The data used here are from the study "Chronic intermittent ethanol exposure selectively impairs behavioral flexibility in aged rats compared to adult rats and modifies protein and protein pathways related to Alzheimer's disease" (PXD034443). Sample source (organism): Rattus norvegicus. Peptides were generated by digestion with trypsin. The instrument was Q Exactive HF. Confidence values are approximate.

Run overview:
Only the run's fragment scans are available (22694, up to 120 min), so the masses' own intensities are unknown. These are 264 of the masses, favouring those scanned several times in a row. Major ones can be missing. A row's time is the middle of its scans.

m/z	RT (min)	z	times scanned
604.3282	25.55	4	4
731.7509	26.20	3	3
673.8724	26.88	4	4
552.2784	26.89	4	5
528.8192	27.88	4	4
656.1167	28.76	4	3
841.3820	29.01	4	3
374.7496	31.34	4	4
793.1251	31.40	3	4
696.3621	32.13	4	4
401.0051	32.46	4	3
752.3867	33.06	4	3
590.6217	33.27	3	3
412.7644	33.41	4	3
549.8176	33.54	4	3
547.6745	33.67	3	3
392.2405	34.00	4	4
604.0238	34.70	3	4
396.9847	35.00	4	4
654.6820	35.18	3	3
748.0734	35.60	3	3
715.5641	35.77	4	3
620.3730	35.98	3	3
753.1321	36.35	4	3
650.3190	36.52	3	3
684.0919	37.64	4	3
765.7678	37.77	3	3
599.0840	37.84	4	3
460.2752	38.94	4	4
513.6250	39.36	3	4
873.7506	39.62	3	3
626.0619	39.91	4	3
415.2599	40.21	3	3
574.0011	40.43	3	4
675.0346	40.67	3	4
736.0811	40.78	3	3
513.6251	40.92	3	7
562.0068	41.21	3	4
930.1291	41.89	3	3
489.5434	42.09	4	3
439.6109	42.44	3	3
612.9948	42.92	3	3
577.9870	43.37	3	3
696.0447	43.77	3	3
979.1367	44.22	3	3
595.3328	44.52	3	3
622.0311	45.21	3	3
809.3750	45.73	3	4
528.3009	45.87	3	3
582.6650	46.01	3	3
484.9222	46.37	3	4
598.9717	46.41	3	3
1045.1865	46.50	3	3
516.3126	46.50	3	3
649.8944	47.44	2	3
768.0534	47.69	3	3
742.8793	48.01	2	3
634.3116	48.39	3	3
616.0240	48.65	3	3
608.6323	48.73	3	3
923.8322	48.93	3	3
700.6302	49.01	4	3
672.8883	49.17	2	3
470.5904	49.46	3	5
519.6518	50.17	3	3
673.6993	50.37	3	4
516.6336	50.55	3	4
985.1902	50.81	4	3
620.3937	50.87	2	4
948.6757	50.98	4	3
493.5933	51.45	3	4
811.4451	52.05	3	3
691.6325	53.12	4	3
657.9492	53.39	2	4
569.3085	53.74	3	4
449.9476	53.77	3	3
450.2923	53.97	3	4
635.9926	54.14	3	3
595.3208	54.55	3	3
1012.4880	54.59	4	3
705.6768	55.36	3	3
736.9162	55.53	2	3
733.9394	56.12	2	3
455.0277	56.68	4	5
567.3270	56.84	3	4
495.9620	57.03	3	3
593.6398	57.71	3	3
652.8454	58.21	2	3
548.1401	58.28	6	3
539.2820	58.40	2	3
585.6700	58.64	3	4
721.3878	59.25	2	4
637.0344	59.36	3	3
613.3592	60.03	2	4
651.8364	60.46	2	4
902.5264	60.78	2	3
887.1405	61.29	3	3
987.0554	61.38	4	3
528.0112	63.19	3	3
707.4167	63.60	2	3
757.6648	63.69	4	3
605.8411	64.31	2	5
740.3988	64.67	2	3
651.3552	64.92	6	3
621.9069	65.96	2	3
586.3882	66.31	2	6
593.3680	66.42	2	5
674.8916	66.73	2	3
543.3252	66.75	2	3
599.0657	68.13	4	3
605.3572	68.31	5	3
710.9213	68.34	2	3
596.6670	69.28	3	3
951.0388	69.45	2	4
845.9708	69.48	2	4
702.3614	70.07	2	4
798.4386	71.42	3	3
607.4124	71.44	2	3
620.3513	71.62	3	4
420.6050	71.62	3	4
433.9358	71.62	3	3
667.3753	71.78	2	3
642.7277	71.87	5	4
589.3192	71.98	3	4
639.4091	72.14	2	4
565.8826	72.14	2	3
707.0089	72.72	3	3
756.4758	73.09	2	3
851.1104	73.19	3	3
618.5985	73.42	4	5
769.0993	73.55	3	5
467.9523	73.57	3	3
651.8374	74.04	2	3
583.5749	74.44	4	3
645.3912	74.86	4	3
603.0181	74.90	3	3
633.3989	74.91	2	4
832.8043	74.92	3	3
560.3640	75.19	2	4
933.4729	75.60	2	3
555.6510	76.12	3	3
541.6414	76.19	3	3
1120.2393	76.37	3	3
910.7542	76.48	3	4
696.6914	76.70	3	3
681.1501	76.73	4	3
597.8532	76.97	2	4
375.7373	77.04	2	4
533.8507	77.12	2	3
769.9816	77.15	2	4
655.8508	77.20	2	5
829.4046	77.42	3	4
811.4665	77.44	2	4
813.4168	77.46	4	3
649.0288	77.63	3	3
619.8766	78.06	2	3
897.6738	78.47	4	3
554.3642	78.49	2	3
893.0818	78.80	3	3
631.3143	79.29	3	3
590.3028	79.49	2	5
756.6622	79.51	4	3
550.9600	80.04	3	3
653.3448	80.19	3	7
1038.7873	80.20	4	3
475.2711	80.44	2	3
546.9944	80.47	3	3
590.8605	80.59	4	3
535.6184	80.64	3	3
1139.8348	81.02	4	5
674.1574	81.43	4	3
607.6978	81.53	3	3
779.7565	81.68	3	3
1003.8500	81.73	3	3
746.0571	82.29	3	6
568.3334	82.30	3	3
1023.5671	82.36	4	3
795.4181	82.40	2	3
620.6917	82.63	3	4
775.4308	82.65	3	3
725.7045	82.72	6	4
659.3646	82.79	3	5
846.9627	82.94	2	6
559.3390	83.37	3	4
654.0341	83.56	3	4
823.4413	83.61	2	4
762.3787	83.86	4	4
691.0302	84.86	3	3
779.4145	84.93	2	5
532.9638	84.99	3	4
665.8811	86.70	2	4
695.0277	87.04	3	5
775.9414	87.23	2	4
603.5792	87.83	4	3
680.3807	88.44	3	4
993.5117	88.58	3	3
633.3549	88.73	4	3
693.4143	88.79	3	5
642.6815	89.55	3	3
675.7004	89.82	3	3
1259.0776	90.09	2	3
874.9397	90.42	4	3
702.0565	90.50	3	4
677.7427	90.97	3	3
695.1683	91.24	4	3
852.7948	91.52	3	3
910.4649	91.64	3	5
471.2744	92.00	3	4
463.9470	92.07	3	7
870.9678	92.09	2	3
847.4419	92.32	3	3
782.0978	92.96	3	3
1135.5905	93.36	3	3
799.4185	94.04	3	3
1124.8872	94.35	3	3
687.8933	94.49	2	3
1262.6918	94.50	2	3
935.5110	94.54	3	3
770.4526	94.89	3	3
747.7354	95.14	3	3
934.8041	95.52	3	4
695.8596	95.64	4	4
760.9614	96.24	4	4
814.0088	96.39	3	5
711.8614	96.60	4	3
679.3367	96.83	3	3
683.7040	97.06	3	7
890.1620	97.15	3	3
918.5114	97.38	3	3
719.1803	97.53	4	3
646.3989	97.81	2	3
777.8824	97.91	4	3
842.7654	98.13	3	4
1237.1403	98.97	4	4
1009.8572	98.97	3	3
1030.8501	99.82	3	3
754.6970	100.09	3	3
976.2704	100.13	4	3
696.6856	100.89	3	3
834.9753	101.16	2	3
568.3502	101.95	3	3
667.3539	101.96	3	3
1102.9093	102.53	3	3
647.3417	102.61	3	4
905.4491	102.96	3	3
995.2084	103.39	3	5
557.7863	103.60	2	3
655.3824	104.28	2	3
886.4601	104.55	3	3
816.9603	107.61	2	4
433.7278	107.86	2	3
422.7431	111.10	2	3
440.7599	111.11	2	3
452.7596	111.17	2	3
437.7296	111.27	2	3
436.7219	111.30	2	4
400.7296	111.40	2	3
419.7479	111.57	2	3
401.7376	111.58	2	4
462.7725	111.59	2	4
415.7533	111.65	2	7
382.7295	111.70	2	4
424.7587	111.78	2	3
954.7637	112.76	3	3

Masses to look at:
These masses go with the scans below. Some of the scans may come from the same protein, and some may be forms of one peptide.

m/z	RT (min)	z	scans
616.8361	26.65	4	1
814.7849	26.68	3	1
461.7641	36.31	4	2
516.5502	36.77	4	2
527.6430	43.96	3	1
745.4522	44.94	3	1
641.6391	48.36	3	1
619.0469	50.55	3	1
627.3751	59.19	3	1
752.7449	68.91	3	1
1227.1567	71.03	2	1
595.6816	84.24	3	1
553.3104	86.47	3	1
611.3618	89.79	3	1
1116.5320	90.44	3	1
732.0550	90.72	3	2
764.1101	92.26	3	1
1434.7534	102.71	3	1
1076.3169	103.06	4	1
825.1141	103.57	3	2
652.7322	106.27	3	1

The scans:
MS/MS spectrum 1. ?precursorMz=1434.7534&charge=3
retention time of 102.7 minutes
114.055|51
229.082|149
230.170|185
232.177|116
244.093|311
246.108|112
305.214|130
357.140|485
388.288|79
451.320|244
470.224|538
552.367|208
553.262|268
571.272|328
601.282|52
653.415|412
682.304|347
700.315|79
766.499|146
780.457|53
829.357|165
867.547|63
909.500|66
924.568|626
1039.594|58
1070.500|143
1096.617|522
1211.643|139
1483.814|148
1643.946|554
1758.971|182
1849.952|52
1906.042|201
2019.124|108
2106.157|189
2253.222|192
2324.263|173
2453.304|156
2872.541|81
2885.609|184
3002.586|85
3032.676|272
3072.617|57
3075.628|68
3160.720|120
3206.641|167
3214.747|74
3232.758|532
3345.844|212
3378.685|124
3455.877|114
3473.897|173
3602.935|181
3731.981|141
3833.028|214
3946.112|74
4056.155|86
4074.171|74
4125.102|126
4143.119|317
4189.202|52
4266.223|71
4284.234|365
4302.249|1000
Identified fragments: 451.32 (y1+), 552.37 (y2+), 653.42 (y3+), 766.50 (y4+), 867.55 (y5+), 924.57 (y6+), 1039.59 (y7+), 1096.62 (y8+), 1211.64 (y9+), 1643.95 (y10+), 1758.97 (y11+), 1906.04 (y12+), 2019.12 (y13+), 2106.16 (y14+), 2253.22 (y15+), 2324.26 (y16+), 2453.30 (y17+), 2885.61 (y18+), 3032.68 (y19+), 3232.76 (y21+), 3345.84 (y22+), 3473.90 (y23+), 3602.94 (y24+), 3731.98 (y25+), 3833.03 (y26+), 3946.11 (y27+), 4074.17 (y28+), 4189.20 (y29+), 114.06 (b1+), 229.08 (b2+), 357.14 (b3+), 470.22 (b4+), 571.27 (b5+), 700.32 (b6+), 829.36 (b7+), 1070.50 (b9+), 1849.95 (b13+), 3206.64 (b22+), 3378.69 (b24+), 3214.75 (y21-H2O+), 3455.88 (y23-H2O+), 4056.16 (y28-H2O+), 553.26 (b5-H2O+), 682.30 (b6-H2O+), 4302.25 (parent+), 244.09 (int(DQ)), 780.46 (int(AEFK(+304.21))), 305.21 (intact tag)
Match: (+42.01)-ADQLTEEQIAEFK(+304.21)EAFSLFDK(+304.21)DGDGTITTK(+304.21)
Estimated confidence: secure
Protein: Calmodulin-1 (Calm1, P0DP29)

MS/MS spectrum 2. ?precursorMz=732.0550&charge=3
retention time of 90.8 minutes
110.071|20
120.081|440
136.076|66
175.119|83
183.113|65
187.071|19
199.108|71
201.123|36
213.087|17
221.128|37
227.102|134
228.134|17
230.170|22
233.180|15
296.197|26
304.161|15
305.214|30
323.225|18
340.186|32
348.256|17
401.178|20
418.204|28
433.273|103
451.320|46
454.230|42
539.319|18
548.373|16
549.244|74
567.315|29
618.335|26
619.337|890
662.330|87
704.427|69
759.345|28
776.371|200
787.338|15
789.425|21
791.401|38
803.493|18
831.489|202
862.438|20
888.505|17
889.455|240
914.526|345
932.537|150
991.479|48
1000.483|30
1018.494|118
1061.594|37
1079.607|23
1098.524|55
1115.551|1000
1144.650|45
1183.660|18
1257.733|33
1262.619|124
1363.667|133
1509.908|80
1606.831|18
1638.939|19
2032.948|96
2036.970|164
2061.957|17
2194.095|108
Identified fragments: 175.12 (y1+), 304.16 (y2+), 418.20 (y3+), 549.24 (y4+), 662.33 (y5+), 776.37 (y6+), 889.46 (y7+), 1018.49 (y8+), 1115.55 (y9+), 1262.62 (y10+), 1363.67 (y11+), 433.27 (b1+), 619.34 (b3+), 831.49 (b5+), 932.54 (b6+), 1079.61 (b7+), 401.18 (y3-NH3+), 759.35 (y6-NH3+), 1000.48 (y8-H2O+), 1098.52 (y9-NH3+), 914.53 (b6-H2O+), 1061.59 (b7-H2O+), 803.49 (a5+), 183.11 (int(VT-H2O)), 187.07 (int(AD)), 199.11 (int(PE-CO)), 201.12 (int(VT)), 227.10 (int(PE)), 228.13 (int(IN)), 340.19 (int(PEI)), 454.23 (int(PEIN)), 567.32 (int(PEINL)), 120.08 (imm. F), 305.21 (intact tag)
Match: (+304.21)-QADIVTFPEINLMNER
Estimated confidence: secure
Protein: Spectrin repeat containing nuclear envelope protein 1 (Syne1, A0ABK0LEP2)

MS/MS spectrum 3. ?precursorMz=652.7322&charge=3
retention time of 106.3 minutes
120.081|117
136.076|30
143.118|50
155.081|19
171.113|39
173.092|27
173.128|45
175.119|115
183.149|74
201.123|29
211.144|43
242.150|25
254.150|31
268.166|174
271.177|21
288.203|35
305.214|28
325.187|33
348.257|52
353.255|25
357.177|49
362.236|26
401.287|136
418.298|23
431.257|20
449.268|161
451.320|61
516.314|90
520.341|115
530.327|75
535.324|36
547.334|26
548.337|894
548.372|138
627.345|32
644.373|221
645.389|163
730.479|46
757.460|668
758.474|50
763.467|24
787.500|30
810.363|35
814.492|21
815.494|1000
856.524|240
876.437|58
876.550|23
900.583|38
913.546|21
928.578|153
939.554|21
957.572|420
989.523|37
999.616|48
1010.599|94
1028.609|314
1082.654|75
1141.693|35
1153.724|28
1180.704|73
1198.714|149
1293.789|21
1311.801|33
Identified fragments: 175.12 (y1+), 288.20 (y2+), 401.29 (y3+), 516.31 (y4+), 644.37 (y5+), 757.46 (y6+), 856.52 (y7+), 957.57 (y8+), 1028.61 (y9+), 1141.69 (y10+), 1198.71 (y11+), 1311.80 (y12+), 362.24 (b1+), 449.27 (b2+), 548.34 (b3+), 645.39 (b4+), 758.47 (b5+), 815.49 (b6+), 928.58 (b7+), 999.62 (b8+), 271.18 (y2-NH3+), 627.35 (y5-NH3+), 939.55 (y8-H2O+), 1010.60 (y9-H2O+), 1180.70 (y11-H2O+), 1293.79 (y12-H2O+), 431.26 (b2-H2O+), 530.33 (b3-H2O+), 1082.65 (b9-H2O+), 520.34 (a3+), 730.48 (a5+), 787.50 (a6+), 900.58 (a7+), 143.12 (int(LG-CO)), 155.08 (int(AT-H2O)), 171.11 (int(LG)), 173.09 (int(AT)), 173.13 (int(TV-CO)), 183.15 (int(PL-CO)), 201.12 (int(TV)), 211.14 (int(PL)), 242.15 (int(LQ)), 268.17 (int(PLG)), 357.18 (int(LQD)), 305.21 (intact tag)
Match: (+304.21)-GSVPLGLATVLQDLLR
Estimated confidence: secure
Protein: Charged multivesicular body protein 7 (Chmp7, D4A7H9)

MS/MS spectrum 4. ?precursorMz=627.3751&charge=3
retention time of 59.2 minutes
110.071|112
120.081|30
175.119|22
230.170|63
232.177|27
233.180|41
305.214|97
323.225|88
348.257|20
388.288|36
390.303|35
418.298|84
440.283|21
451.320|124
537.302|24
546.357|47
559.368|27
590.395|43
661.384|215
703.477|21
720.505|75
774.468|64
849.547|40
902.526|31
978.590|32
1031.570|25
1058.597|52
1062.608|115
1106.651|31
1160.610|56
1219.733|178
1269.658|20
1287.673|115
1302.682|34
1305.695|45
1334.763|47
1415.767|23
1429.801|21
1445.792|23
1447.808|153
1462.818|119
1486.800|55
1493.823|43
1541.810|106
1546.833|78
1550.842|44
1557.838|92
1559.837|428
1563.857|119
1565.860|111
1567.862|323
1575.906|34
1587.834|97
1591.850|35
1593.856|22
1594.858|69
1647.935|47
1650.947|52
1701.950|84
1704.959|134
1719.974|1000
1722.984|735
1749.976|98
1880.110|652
Identified fragments: 451.32 (y1+), 720.51 (y3+), 849.55 (y4+), 978.59 (y5+), 1106.65 (y6+), 1219.73 (y7+), 1334.76 (y8+), 1462.82 (y9+), 418.30 (b1+), 546.36 (b2+), 661.38 (b3+), 774.47 (b4+), 902.53 (b5+), 1031.57 (b6+), 1160.61 (b7+), 1429.80 (b9+), 590.40 (y2-NH3+), 703.48 (y3-NH3+), 1445.79 (y9-NH3+), 390.30 (a1+), 1880.11 (parent+), 305.21 (intact tag)
Match: (+304.21)-LQDIQEEIRK(+304.21)
Estimated confidence: secure
Protein: Spectrin repeat containing nuclear envelope protein 1 (Syne1, A0ABK0LEP2)

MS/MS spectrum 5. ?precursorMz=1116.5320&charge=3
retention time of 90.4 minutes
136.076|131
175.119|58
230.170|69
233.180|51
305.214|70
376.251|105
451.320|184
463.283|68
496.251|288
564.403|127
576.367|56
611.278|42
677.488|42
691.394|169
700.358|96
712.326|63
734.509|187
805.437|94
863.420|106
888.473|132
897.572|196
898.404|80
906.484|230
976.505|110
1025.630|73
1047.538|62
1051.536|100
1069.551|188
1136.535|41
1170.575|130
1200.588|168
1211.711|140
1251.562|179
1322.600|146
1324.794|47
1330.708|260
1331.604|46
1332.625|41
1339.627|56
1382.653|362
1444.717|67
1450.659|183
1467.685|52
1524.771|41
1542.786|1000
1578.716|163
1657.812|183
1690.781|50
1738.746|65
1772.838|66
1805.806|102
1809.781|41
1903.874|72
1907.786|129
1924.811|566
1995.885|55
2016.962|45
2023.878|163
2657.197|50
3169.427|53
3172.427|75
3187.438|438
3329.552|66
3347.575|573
Identified fragments: 175.12 (y1+), 496.25 (y4+), 611.28 (y5+), 712.33 (y6+), 898.40 (y7+), 1330.71 (y8+), 1542.79 (y10+), 1657.81 (y11+), 1772.84 (y12+), 1903.87 (y13+), 2016.96 (y14+), 2657.20 (y19+), 376.25 (b1+), 463.28 (b2+), 576.37 (b3+), 691.39 (b4+), 805.44 (b5+), 906.48 (b6+), 1069.55 (b7+), 1200.59 (b8+), 1444.72 (b10+), 1690.78 (b12+), 1805.81 (b13+), 1524.77 (y10-H2O+), 888.47 (b6-H2O+), 1051.54 (b7-H2O+), 1578.72 (b22-NH3++), 3347.58 (parent+), 1047.54 (int(PDK(+304.21)WTD)), 136.08 (imm. Y), 305.21 (intact tag)
Match: (+304.21)-ASIDNTYMMLMDDPDK(+304.21)WTDYASR
Estimated confidence: secure
Protein: Spectrin repeat containing nuclear envelope protein 1 (Syne1, A0ABK0LEP2)

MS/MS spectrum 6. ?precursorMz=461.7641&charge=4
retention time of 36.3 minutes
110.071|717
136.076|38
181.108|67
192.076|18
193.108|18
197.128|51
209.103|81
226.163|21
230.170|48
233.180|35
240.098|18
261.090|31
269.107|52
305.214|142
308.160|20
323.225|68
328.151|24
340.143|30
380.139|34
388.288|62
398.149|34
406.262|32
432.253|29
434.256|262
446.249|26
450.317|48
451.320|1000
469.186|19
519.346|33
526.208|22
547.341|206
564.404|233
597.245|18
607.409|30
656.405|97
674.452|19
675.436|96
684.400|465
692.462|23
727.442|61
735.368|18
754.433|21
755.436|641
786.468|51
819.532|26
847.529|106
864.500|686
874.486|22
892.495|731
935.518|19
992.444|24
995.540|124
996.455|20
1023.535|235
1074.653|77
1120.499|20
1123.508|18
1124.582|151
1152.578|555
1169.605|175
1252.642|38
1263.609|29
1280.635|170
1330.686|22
Identified fragments: 451.32 (y1+), 226.16 (y1++), 564.40 (y2+), 692.46 (y3+), 434.26 (b1+), 547.34 (b2+), 684.40 (b3+), 755.44 (b4+), 892.50 (b5+), 1023.54 (b6+), 1152.58 (b7+), 1280.64 (b8+), 674.45 (y3-H2O+), 675.44 (y3-NH3+), 935.52 (y5-NH3+), 874.49 (b5-H2O+), 1263.61 (b8-NH3+), 406.26 (a1+), 519.35 (a2+), 656.41 (a3+), 727.44 (a4+), 864.50 (a5+), 995.54 (a6+), 1124.58 (a7+), 1252.64 (a8+), 181.11 (int(HA-CO)), 209.10 (int(HA)), 261.09 (int(ME)), 269.11 (int(HM)), 340.14 (int(AHM)), 380.14 (int(HME-H2O)), 398.15 (int(HME)), 469.19 (int(AHME)), 526.21 (int(HMEQ)), 110.07 (imm. H), 305.21 (intact tag)
Match: (+304.21)-EIHAHMEQLK(+304.21)
Estimated confidence: secure
Protein: Spectrin repeat containing nuclear envelope protein 1 (Syne1, A0ABK0LEP2)

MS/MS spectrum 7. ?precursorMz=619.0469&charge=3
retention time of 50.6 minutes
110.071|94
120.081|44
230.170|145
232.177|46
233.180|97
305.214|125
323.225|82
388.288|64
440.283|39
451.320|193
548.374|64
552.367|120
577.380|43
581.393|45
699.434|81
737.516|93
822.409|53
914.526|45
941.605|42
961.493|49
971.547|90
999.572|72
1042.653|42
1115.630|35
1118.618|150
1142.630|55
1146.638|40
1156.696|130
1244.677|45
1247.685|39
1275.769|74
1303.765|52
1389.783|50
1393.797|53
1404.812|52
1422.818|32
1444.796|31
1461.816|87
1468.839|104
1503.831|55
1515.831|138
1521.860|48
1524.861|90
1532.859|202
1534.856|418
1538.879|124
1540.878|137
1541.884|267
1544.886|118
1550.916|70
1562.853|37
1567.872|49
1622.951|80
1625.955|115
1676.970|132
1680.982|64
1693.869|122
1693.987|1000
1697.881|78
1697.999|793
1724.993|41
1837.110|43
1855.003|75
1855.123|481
Identified fragments: 451.32 (y1+), 552.37 (y2+), 699.43 (y3+), 914.53 (y5+), 971.55 (y6+), 1118.62 (y7+), 737.52 (b1+), 941.61 (b3+), 1042.65 (b4+), 1156.70 (b5+), 1303.77 (b6+), 1404.81 (b7+), 1275.77 (a6+), 1855.12 (parent+), 120.08 (imm. F), 305.21 (intact tag)
Match: (+304.21)-K(+304.21)FGTNFTK(+304.21)
Estimated confidence: probable
Protein: Thioredoxin domain-containing protein 9 (Txndc9, Q8K581)

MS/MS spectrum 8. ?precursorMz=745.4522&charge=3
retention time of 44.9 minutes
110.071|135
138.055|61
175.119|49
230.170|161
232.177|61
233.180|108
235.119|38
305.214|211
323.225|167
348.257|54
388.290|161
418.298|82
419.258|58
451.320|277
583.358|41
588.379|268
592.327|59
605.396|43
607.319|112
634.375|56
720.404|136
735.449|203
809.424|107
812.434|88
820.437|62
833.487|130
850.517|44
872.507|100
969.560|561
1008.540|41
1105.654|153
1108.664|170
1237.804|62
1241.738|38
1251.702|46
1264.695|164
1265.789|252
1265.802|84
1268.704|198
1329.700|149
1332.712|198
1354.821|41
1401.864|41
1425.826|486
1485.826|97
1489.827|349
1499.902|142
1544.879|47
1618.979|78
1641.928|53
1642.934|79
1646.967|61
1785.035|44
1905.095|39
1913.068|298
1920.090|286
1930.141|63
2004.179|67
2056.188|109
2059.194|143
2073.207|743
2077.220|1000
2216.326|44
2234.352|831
Identified fragments: 451.32 (y1+), 588.38 (y2+), 735.45 (y3+), 872.51 (y4+), 969.56 (y5+), 1401.86 (y6+), 419.26 (b1+), 607.32 (b3+), 720.40 (b4+), 833.49 (b5+), 1265.79 (b6+), 1499.90 (b8+), 1646.97 (b9+), 1618.98 (a9+), 2234.35 (parent+), 110.07 (imm. H), 305.21 (intact tag)
Match: (+304.21)-NGMILK(+304.21)PHFHK(+304.21)
Estimated confidence: secure
Protein: Large ribosomal subunit protein eL13 (Rpl13, P41123)
Probable co-eluting peptide: (+304.21)-DATPPPVPAERPSYK(+304.21) (3+), giving 592.33 (b3+), 1251.70 (y8+), 1544.88 (y11+), 1641.93 (y12+)

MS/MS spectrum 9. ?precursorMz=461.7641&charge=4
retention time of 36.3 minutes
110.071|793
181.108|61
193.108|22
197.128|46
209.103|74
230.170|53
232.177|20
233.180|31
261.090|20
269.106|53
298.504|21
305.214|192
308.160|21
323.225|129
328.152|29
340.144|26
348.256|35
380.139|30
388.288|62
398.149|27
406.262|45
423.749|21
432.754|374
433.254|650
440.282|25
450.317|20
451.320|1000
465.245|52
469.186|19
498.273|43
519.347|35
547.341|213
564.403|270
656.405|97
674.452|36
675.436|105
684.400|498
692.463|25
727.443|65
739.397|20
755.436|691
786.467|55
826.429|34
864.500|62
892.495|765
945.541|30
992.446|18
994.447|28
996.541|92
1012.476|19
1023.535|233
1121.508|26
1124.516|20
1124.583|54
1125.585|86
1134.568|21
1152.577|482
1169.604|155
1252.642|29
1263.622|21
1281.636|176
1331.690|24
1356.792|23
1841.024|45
The same precursor as scan 6 and at about the same time. Recurring here: scan 6's b3+, b4+, b5+, b6+, b7+, y1+, y2+ and y3+.
Identified fragments: 451.32 (y1+), 564.40 (y2+), 692.46 (y3+), 547.34 (b2+), 684.40 (b3+), 755.44 (b4+), 892.50 (b5+), 1023.54 (b6+), 1152.58 (b7+), 465.25 (b9+++), 674.45 (y3-H2O+), 675.44 (y3-NH3+), 1134.57 (b7-H2O+), 406.26 (a1+), 519.35 (a2+), 656.41 (a3+), 727.44 (a4+), 864.50 (a5+), 1124.58 (a7+), 181.11 (int(HA-CO)), 209.10 (int(HA)), 261.09 (int(ME)), 269.11 (int(HM)), 340.14 (int(AHM)), 380.14 (int(HME-H2O)), 398.15 (int(HME)), 469.19 (int(AHME)), 110.07 (imm. H), 305.21 (intact tag)
Match: (+304.21)-EIHAHMEQLK(+304.21)
Estimated confidence: secure
Protein: Spectrin repeat containing nuclear envelope protein 1 (Syne1, A0ABK0LEP2)

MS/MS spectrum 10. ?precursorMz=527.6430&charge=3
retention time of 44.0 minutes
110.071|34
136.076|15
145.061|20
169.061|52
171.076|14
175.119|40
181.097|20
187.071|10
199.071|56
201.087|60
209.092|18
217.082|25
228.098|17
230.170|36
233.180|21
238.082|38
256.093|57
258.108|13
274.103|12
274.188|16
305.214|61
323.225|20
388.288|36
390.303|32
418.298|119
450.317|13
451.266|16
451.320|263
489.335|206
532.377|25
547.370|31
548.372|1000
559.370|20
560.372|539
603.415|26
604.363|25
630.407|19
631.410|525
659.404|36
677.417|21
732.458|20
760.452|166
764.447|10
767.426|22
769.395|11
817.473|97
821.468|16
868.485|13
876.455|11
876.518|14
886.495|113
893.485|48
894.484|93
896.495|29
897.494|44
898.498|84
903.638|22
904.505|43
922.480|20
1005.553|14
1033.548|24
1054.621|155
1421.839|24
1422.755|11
Identified fragments: 451.32 (y1+), 548.37 (y2+), 677.42 (y3+), 764.45 (y4+), 821.47 (y5+), 418.30 (b1+), 489.34 (b2+), 560.37 (b3+), 631.41 (b4+), 760.45 (b5+), 817.47 (b6+), 904.51 (b7+), 1033.55 (b8+), 659.40 (y3-H2O+), 886.50 (b7-H2O+), 390.30 (a1+), 532.38 (a3+), 603.42 (a4+), 732.46 (a5+), 1005.55 (a8+), 145.06 (int(GS)), 169.06 (int(EG-H2O)), 187.07 (int(EG)), 199.07 (int(SE-H2O)), 201.09 (int(AE)), 217.08 (int(SE)), 256.09 (int(EGS-H2O)), 258.11 (int(AEG)), 274.10 (int(EGS)), 305.21 (intact tag)
Match: (+304.21)-LAAAEGSEPK(+304.21)
Estimated confidence: secure
Protein: Protein phosphatase inhibitor 2 (Ppp1r2, P50411)

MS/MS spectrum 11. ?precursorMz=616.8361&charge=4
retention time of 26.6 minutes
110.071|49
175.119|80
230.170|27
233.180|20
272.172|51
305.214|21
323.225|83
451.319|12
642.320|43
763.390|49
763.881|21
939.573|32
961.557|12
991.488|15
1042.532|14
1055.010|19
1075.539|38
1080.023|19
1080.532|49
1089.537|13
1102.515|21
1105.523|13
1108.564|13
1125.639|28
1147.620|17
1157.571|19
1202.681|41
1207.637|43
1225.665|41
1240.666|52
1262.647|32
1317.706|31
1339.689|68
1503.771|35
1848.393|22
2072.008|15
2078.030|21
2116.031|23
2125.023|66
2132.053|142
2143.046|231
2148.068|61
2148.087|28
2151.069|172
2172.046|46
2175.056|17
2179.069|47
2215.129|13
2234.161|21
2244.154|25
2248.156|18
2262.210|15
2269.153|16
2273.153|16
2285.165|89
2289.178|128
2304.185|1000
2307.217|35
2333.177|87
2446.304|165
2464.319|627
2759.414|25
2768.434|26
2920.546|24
Identified fragments: 175.12 (y1+), 642.32 (y6+), 1202.68 (y8+), 1339.69 (y9+), 939.57 (b3+), 1125.64 (b5+), 1262.65 (b6+), 2464.32 (parent+), 305.21 (intact tag)
Match: (+304.21)-SK(+304.21)DADDQK(+304.21)PGPSER with a sodium ion in place of a proton (+21.982 Da) (unlocalised)
Estimated confidence: uncertain
Protein: Scaffold attachment factor B1 (Safb, O88453), if the peptide is right

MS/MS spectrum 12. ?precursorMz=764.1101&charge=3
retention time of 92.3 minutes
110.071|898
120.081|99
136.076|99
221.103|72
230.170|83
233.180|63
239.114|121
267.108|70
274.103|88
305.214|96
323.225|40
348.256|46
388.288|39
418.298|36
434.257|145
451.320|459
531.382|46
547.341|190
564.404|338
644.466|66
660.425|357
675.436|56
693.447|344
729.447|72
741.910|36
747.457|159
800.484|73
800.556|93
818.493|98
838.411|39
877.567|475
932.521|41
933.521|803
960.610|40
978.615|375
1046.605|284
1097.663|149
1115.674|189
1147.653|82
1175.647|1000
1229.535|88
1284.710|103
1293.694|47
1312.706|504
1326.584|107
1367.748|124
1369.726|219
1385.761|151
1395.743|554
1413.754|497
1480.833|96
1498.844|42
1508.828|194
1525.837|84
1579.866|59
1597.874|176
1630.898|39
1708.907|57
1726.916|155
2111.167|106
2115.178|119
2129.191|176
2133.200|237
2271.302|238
Identified fragments: 451.32 (y1+), 564.40 (y2+), 693.45 (y3+), 877.57 (y5+), 978.62 (y6+), 1115.67 (y7+), 1630.90 (y12+), 434.26 (b1+), 547.34 (b2+), 660.43 (b3+), 747.46 (b4+), 818.49 (b5+), 933.52 (b6+), 1046.61 (b7+), 1175.65 (b8+), 1312.71 (b9+), 1413.75 (b10+), 1597.87 (b12+), 1726.92 (b13+), 675.44 (y3-H2O+), 960.61 (y6-H2O+), 1097.66 (y7-H2O+), 729.45 (b4-H2O+), 800.48 (b5-H2O+), 1395.74 (b10-H2O+), 1508.83 (b11-H2O+), 1579.87 (b12-H2O+), 1708.91 (b13-H2O+), 1147.65 (a8+), 1284.71 (a9+), 1385.76 (a10+), 221.10 (int(HT-H2O)), 239.11 (int(HT)), 267.11 (int(EH)), 274.10 (int(SAD)), 110.07 (imm. H), 305.21 (intact tag)
Match: (+304.21)-ELISADLEHTLAELK(+304.21)
Estimated confidence: secure
Protein: Spectrin repeat containing nuclear envelope protein 1 (Syne1, A0ABK0LEP2)

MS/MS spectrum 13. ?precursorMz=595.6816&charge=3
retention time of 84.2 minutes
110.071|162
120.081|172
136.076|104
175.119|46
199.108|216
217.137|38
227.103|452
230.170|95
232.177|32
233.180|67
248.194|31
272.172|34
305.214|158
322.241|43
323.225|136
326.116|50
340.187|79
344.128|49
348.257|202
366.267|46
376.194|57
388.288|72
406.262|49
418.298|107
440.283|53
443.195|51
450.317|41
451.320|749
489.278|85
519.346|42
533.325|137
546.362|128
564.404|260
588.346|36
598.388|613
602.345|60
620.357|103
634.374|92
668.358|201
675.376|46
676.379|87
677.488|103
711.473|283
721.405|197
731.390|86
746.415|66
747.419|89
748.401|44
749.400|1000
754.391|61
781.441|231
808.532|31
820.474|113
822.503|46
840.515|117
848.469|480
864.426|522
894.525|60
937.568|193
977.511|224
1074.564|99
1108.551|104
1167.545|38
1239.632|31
Identified fragments: 451.32 (y1+), 598.39 (y2+), 711.47 (y3+), 840.52 (y4+), 937.57 (y5+), 418.30 (b1+), 533.33 (b2+), 620.36 (b3+), 749.40 (b4+), 848.47 (b5+), 1074.56 (b7+), 822.50 (y4-H2O+), 602.35 (b3-H2O+), 731.39 (b4-H2O+), 721.41 (a4+), 820.47 (a5+), 199.11 (int(PE-CO)), 227.10 (int(PE)), 340.19 (int(PEI)), 120.08 (imm. F), 305.21 (intact tag)
Match: (+304.21)-LDSEVPEIFK(+304.21)
Estimated confidence: secure
Protein: Prospero homeobox 1 (Prox1, A0A8I6A8R7)

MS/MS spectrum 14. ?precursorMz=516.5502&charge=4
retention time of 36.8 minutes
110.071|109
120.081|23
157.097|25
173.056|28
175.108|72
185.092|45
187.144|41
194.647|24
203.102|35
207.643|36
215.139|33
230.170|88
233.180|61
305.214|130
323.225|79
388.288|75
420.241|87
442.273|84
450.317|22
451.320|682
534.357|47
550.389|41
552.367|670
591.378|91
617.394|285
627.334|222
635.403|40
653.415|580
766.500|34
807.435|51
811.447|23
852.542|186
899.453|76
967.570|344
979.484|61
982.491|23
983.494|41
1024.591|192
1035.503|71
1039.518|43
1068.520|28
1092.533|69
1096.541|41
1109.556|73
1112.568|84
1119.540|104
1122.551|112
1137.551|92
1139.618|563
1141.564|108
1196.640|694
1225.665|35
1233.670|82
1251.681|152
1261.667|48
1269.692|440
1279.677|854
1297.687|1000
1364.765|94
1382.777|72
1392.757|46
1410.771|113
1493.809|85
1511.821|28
Compared with scan 1, the neutral mass is about 2239.07 Da lighter. Recurring here: that scan's y1+, y2+, y3+ and y4+. Moved by the same mass: scan 1's b22+ to 967.57 (b3+ here), b24+ to 1139.62 (b5+ here).
Identified fragments: 451.32 (y1+), 552.37 (y2+), 653.42 (y3+), 766.50 (y4+), 420.24 (b1+), 852.54 (b2+), 967.57 (b3+), 1024.59 (b4+), 1139.62 (b5+), 1196.64 (b6+), 1297.69 (b7+), 1410.77 (b8+), 1511.82 (b9+), 534.36 (y2-H2O+), 635.40 (y3-H2O+), 1279.68 (b7-H2O+), 1392.76 (b8-H2O+), 1493.81 (b9-H2O+), 1269.69 (a7+), 1382.78 (a8+), 173.06 (int(DG)), 175.11 (int(TT-CO)), 185.09 (int(TT-H2O)), 187.14 (int(TI-CO)), 203.10 (int(TT)), 215.14 (int(TI)), 305.21 (intact tag)
Match: (+304.21)-DK(+304.21)DGDGTITTK(+304.21)
Estimated confidence: secure
Protein: Calmodulin-1 (Calm1, P0DP29)

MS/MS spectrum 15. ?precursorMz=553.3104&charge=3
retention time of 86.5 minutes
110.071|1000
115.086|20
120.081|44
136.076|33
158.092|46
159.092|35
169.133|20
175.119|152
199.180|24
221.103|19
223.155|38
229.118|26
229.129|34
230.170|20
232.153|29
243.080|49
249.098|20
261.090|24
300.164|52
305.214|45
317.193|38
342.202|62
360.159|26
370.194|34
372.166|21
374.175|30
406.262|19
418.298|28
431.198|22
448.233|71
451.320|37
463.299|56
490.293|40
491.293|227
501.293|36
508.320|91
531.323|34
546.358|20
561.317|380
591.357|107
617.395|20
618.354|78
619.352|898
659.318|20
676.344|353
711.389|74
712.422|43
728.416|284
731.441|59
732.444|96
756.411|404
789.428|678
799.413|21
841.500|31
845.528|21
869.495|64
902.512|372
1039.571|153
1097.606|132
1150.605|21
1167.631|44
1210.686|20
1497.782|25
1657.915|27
Identified fragments: 175.12 (y1+), 317.19 (y3+), 448.23 (y4+), 561.32 (y5+), 676.34 (y6+), 789.43 (y7+), 902.51 (y8+), 1039.57 (y9+), 1167.63 (y10+), 491.29 (b1+), 619.35 (b2+), 756.41 (b3+), 869.50 (b4+), 1097.61 (b6+), 1210.69 (b7+), 158.09 (y1-NH3+), 229.13 (y2-NH3+), 300.16 (y3-NH3+), 659.32 (y6-NH3+), 1150.61 (y10-NH3+), 370.19 (b3-NH3++), 463.30 (a1+), 591.36 (a2+), 728.42 (a3+), 841.50 (a4+), 1657.92 (parent+), 229.12 (int(LD)), 342.20 (int(LLD)), 360.16 (int(DLM)), 431.20 (int(DLMA)), 110.07 (imm. H), 159.09 (imm. W), 305.21 (intact tag)
Match: (+304.21)-WQHLLDLMAAR
Estimated confidence: secure
Protein: Spectrin repeat containing nuclear envelope protein 1 (Syne1, A0ABK0LEP2)

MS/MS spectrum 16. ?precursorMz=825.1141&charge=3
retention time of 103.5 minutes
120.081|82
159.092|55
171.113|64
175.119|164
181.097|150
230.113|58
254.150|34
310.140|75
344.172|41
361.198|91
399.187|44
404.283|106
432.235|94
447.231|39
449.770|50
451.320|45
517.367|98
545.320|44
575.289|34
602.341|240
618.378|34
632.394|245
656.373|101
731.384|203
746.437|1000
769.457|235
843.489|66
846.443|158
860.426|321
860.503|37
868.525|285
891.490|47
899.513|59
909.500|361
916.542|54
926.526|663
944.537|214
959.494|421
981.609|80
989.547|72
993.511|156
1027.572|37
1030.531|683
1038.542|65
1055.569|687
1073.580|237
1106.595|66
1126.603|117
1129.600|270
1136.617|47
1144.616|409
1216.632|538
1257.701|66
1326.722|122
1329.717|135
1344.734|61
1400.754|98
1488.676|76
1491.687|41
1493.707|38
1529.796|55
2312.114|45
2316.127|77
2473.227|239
Identified fragments: 175.12 (y1+), 361.20 (y2+), 432.24 (y3+), 545.32 (y4+), 602.34 (y5+), 731.38 (y6+), 860.43 (y7+), 959.49 (y8+), 1030.53 (y9+), 1129.60 (y10+), 1216.63 (y11+), 1329.72 (y12+), 1400.75 (y13+), 1529.80 (y14+), 404.28 (b1+), 517.37 (b2+), 632.39 (b3+), 746.44 (b4+), 843.49 (b5+), 944.54 (b6+), 1073.58 (b7+), 1144.62 (b8+), 1257.70 (b9+), 1344.73 (b10+), 344.17 (y2-NH3+), 926.53 (b6-H2O+), 1055.57 (b7-H2O+), 1126.60 (b8-H2O+), 1326.72 (b10-H2O+), 916.54 (a6+), 171.11 (int(VA)), 399.19 (int(PTEA)), 159.09 (imm. W)
Match: (+304.21)-VIDNPTEALSVAVEEGLAWR
Estimated confidence: secure
Protein: Growth factor receptor-bound protein 14 (Grb14, O88900)

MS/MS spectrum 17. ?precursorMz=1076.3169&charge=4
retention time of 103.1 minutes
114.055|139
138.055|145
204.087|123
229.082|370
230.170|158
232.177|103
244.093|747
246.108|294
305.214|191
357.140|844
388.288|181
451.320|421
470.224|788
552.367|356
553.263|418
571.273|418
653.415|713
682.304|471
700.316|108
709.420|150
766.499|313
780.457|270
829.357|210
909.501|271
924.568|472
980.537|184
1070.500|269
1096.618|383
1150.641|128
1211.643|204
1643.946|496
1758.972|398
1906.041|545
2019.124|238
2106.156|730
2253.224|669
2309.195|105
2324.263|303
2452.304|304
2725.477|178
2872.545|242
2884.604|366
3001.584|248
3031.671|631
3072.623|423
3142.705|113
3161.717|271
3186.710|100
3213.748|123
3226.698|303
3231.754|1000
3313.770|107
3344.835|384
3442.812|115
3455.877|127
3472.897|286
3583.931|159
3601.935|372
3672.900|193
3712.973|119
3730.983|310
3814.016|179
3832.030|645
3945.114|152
Same neutral mass as scan 1, at another charge and at about the same time. Recurring here: that scan's y9+, y10+, y11+, y12+, y13+, y14+, y15+ and y16+.
Identified fragments: 451.32 (y1+), 552.37 (y2+), 653.42 (y3+), 766.50 (y4+), 924.57 (y6+), 1096.62 (y8+), 1211.64 (y9+), 1643.95 (y10+), 1758.97 (y11+), 1906.04 (y12+), 2019.12 (y13+), 2106.16 (y14+), 2253.22 (y15+), 2324.26 (y16+), 3161.72 (y20+), 114.06 (b1+), 229.08 (b2+), 357.14 (b3+), 470.22 (b4+), 571.27 (b5+), 700.32 (b6+), 829.36 (b7+), 1070.50 (b9+), 3455.88 (y23-H2O+), 553.26 (b5-H2O+), 682.30 (b6-H2O+), 244.09 (int(DQ)), 709.42 (int(EFK(+304.21))), 780.46 (int(AEFK(+304.21))), 305.21 (intact tag)
Match: (+42.01)-ADQLTEEQIAEFK(+304.21)EAFSLFDK(+304.21)DGDGTITTK(+304.21)
Estimated confidence: secure
Protein: Calmodulin-1 (Calm1, P0DP29)

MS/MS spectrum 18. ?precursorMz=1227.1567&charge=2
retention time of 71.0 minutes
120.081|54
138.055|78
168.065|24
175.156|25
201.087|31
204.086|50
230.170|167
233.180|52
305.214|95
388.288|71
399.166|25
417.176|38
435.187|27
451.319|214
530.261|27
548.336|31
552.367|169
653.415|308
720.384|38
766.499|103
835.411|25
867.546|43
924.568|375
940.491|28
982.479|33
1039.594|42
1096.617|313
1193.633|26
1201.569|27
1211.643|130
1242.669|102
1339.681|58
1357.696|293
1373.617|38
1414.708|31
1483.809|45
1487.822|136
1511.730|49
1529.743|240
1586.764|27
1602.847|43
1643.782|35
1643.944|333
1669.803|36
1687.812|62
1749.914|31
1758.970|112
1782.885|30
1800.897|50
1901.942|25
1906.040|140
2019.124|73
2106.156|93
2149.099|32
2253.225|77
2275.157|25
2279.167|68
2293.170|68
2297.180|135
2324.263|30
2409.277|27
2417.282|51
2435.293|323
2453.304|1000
Against scan 14, the neutral mass is about 390.13 Da heavier. Recurring here: that scan's y1+, y2+, y3+ and y4+. Moved by the same mass: scan 14's b2+ to 1242.67 (b8+ here), b3+ to 1357.70 (b9+ here), b4+ to 1414.71 (b10+ here), b5+ to 1529.74 (b11+ here), b6+ to 1586.76 (b12+ here).
Identified fragments: 451.32 (y1+), 552.37 (y2+), 653.42 (y3+), 766.50 (y4+), 867.55 (y5+), 924.57 (y6+), 1039.59 (y7+), 1096.62 (y8+), 1211.64 (y9+), 1643.94 (y10+), 1758.97 (y11+), 1906.04 (y12+), 2019.12 (y13+), 2106.16 (y14+), 2253.23 (y15+), 2324.26 (y16+), 201.09 (b2+), 435.19 (b4+), 1242.67 (b8+), 1357.70 (b9+), 1414.71 (b10+), 1529.74 (b11+), 1586.76 (b12+), 1687.81 (b13+), 1800.90 (b14+), 1901.94 (b15+), 1193.63 (y9-H2O+), 417.18 (b4-H2O+), 530.26 (b5-H2O+), 1339.68 (b9-H2O+), 1511.73 (b11-H2O+), 1669.80 (b13-H2O+), 835.41 (b13-H2O++), 1782.89 (b14-H2O+), 2453.30 (parent+), 548.34 (int(DK(+304.21))), 720.38 (int(DK(+304.21)DG)), 120.08 (imm. F), 305.21 (intact tag)
Match: EAFSLFDK(+304.21)DGDGTITTK(+304.21)
Estimated confidence: secure
Protein: Calmodulin-1 (Calm1, P0DP29)

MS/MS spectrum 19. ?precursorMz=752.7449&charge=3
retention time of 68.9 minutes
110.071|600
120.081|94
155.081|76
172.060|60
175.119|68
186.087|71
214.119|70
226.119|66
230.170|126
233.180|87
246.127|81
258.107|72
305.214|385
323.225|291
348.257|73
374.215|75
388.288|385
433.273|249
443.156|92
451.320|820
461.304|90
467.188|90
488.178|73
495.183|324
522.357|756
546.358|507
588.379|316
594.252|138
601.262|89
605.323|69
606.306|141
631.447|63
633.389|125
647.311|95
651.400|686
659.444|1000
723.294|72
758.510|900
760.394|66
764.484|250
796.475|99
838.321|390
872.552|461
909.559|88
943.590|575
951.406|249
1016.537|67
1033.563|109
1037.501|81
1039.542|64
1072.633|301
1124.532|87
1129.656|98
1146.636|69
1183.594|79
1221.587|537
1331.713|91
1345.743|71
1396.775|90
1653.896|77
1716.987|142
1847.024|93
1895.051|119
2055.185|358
Identified fragments: 451.32 (y1+), 522.36 (y2+), 651.40 (y3+), 764.48 (y4+), 1039.54 (y6+), 1183.59 (y8+), 433.27 (b1+), 546.36 (b2+), 659.44 (b3+), 758.51 (b4+), 872.55 (b5+), 943.59 (b6+), 1072.63 (b7+), 1129.66 (b8+), 1331.71 (b10+), 633.39 (y3-H2O+), 631.45 (a3+), 186.09 (int(NA)), 214.12 (int(VN)), 258.11 (int(AEG)), 305.21 (intact tag)
Match: (+304.21)-QLLVNAEGSDC(+57.02)LEAK(+304.21) selected as M+1
Estimated confidence: secure
Protein: Spectrin repeat containing nuclear envelope protein 1 (Syne1, A0ABK0LEP2)

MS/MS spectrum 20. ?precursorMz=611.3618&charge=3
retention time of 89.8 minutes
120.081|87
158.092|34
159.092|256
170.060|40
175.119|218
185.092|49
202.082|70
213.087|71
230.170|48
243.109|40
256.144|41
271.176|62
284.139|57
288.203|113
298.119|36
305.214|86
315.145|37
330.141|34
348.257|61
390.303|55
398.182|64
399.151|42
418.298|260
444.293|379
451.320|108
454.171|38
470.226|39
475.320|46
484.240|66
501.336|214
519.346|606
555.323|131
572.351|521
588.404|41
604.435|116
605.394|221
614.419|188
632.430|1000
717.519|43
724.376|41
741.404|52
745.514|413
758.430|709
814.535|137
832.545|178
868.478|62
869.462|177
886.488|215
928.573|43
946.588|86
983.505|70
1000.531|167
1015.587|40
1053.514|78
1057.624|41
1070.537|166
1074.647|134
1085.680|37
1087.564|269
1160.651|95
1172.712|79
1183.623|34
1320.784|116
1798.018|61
Identified fragments: 175.12 (y1+), 288.20 (y2+), 444.29 (y4+), 572.35 (y5+), 758.43 (y6+), 886.49 (y7+), 1000.53 (y8+), 1087.56 (y9+), 418.30 (b1+), 519.35 (b2+), 632.43 (b3+), 745.51 (b4+), 832.55 (b5+), 946.59 (b6+), 1074.65 (b7+), 158.09 (y1-NH3+), 271.18 (y2-NH3+), 555.32 (y5-NH3+), 741.40 (y6-NH3+), 869.46 (y7-NH3+), 983.51 (y8-NH3+), 1070.54 (y9-NH3+), 1183.62 (y10-NH3+), 501.34 (b2-H2O+), 614.42 (b3-H2O+), 814.54 (b5-H2O+), 928.57 (b6-H2O+), 1057.62 (b7-NH3+), 390.30 (a1+), 604.44 (a3+), 717.52 (a4+), 202.08 (int(SN)), 243.11 (int(NQ)), 315.15 (int(QW)), 330.14 (int(SNQ)), 159.09 (imm. W), 305.21 (intact tag)
Match: (+304.21)-LTLLSNQWQGVIR
Estimated confidence: secure
Protein: Spectrin repeat containing nuclear envelope protein 1 (Syne1, A0ABK0LEP2)

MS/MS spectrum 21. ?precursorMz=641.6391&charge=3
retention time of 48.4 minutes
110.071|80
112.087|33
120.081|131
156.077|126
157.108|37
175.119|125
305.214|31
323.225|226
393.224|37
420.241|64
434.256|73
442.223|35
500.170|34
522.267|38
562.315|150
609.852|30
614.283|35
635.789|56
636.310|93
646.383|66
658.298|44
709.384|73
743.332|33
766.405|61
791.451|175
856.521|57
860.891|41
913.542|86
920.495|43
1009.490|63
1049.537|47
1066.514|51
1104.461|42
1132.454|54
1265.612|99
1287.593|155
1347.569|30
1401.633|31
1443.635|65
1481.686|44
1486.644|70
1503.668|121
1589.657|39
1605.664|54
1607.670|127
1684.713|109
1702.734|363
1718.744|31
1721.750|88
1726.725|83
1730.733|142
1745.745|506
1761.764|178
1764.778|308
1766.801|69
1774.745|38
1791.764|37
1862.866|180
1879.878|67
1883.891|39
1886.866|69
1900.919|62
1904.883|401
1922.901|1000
Identified fragments: 175.12 (y1+), 393.22 (y3+), 522.27 (y4+), 791.45 (y6+), 920.50 (y7+), 1049.54 (y8+), 1287.59 (y10+), 1503.67 (y12+), 420.24 (b1+), 636.31 (b3+), 1132.45 (b7+), 1401.63 (b9+), 157.11 (y1-H2O+), 635.79 (y10-NH3++), 1486.64 (y12-NH3+), 743.33 (y12-H2O++), 1104.46 (a7+), 1922.90 (parent+), 112.09 (imm. R-NH3), 120.08 (imm. F), 305.21 (intact tag)
Match: (+304.21)-DTDSEEEIREAFR + a sodium ion in place of a proton (+21.982 Da) (site open)
Estimated confidence: probable
Protein: Calmodulin-1 (Calm1, P0DP29) (or a close relative)

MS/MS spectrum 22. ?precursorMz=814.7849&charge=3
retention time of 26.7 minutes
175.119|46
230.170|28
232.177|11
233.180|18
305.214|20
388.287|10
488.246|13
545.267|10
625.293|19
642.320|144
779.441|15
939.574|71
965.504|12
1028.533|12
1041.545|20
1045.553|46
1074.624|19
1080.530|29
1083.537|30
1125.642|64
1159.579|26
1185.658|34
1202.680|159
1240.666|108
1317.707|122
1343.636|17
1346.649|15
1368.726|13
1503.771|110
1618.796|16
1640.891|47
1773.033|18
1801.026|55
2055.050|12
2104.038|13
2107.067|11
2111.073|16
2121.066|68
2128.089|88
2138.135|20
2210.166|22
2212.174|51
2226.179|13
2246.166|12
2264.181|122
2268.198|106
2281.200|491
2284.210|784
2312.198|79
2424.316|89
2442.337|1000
Identified fragments: 175.12 (y1+), 488.25 (y4+), 545.27 (y5+), 642.32 (y6+), 1074.62 (y7+), 1202.68 (y8+), 1317.71 (y9+), 1503.77 (y11+), 1618.80 (y12+), 939.57 (b3+), 1125.64 (b5+), 1240.67 (b6+), 1368.73 (b7+), 1801.03 (b8+), 625.29 (y6-NH3+), 1185.66 (y8-NH3+), 1773.03 (a8+), 2442.34 (parent+), 305.21 (intact tag)
Match: (+304.21)-SK(+304.21)DADDQK(+304.21)PGPSER
Estimated confidence: secure
Protein: Scaffold attachment factor B1 (Safb, O88453)

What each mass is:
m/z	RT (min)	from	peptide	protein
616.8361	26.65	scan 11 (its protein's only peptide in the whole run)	(+304.21)-SK(+304.21)DADDQK(+304.21)PGPSER and a sodium ion in place of a proton (+21.982 Da), position not fixed by the fragments (only a guess)	Safb, if the peptide is right (rests on one peptide)
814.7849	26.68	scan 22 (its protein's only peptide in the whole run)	(+304.21)-SK(+304.21)DADDQK(+304.21)PGPSER	Safb (rests on one peptide)
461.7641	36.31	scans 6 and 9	(+304.21)-EIHAHMEQLK(+304.21)	Syne1
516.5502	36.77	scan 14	(+304.21)-DK(+304.21)DGDGTITTK(+304.21)	Calm1
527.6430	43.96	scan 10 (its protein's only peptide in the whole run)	(+304.21)-LAAAEGSEPK(+304.21)	Ppp1r2 (rests on one peptide)
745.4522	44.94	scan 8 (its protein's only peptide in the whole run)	(+304.21)-NGMILK(+304.21)PHFHK(+304.21)	Rpl13 (rests on one peptide)
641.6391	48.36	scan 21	(+304.21)-DTDSEEEIREAFR plus a sodium ion in place of a proton (+21.982 Da), site not determined	Calm1 (or a close relative)
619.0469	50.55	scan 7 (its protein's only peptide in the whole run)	(+304.21)-K(+304.21)FGTNFTK(+304.21)	Txndc9 (rests on one peptide)
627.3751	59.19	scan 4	(+304.21)-LQDIQEEIRK(+304.21)	Syne1
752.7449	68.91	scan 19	(+304.21)-QLLVNAEGSDC(+57.02)LEAK(+304.21) selected as M+1	Syne1
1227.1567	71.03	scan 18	EAFSLFDK(+304.21)DGDGTITTK(+304.21)	Calm1
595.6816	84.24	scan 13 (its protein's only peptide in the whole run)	(+304.21)-LDSEVPEIFK(+304.21)	Prox1 (rests on one peptide)
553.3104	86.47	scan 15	(+304.21)-WQHLLDLMAAR	Syne1
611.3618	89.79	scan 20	(+304.21)-LTLLSNQWQGVIR	Syne1
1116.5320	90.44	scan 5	(+304.21)-ASIDNTYMMLMDDPDK(+304.21)WTDYASR	Syne1
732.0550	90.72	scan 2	(+304.21)-QADIVTFPEINLMNER	Syne1
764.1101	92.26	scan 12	(+304.21)-ELISADLEHTLAELK(+304.21)	Syne1
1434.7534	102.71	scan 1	(+42.01)-ADQLTEEQIAEFK(+304.21)EAFSLFDK(+304.21)DGDGTITTK(+304.21)	Calm1
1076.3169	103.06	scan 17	(+42.01)-ADQLTEEQIAEFK(+304.21)EAFSLFDK(+304.21)DGDGTITTK(+304.21)	Calm1
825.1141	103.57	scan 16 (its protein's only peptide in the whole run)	(+304.21)-VIDNPTEALSVAVEEGLAWR	Grb14 (rests on one peptide)
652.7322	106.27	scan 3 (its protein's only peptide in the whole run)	(+304.21)-GSVPLGLATVLQDLLR	Chmp7 (rests on one peptide)

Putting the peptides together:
- Scans 1, 14, 17, 18 and 21: 4 peptides of Calmodulin-1 (Calm1, P0DP29). These scans cover residues 2-31 and 79-91 of its 149 residues. 1 of the peptides could also come from a close relative.
- Scans 2, 4, 5, 6, 9, 12, 15, 19 and 20: 8 peptides of Spectrin repeat containing nuclear envelope protein 1 (Syne1, A0ABK0LEP2). These scans cover residues 1100-1122, 3777-3786, 4568-4583, 4905-4914, 4945-4959, 7540-7552, 7869-7879 and 8641-8655 of its 8820 residues.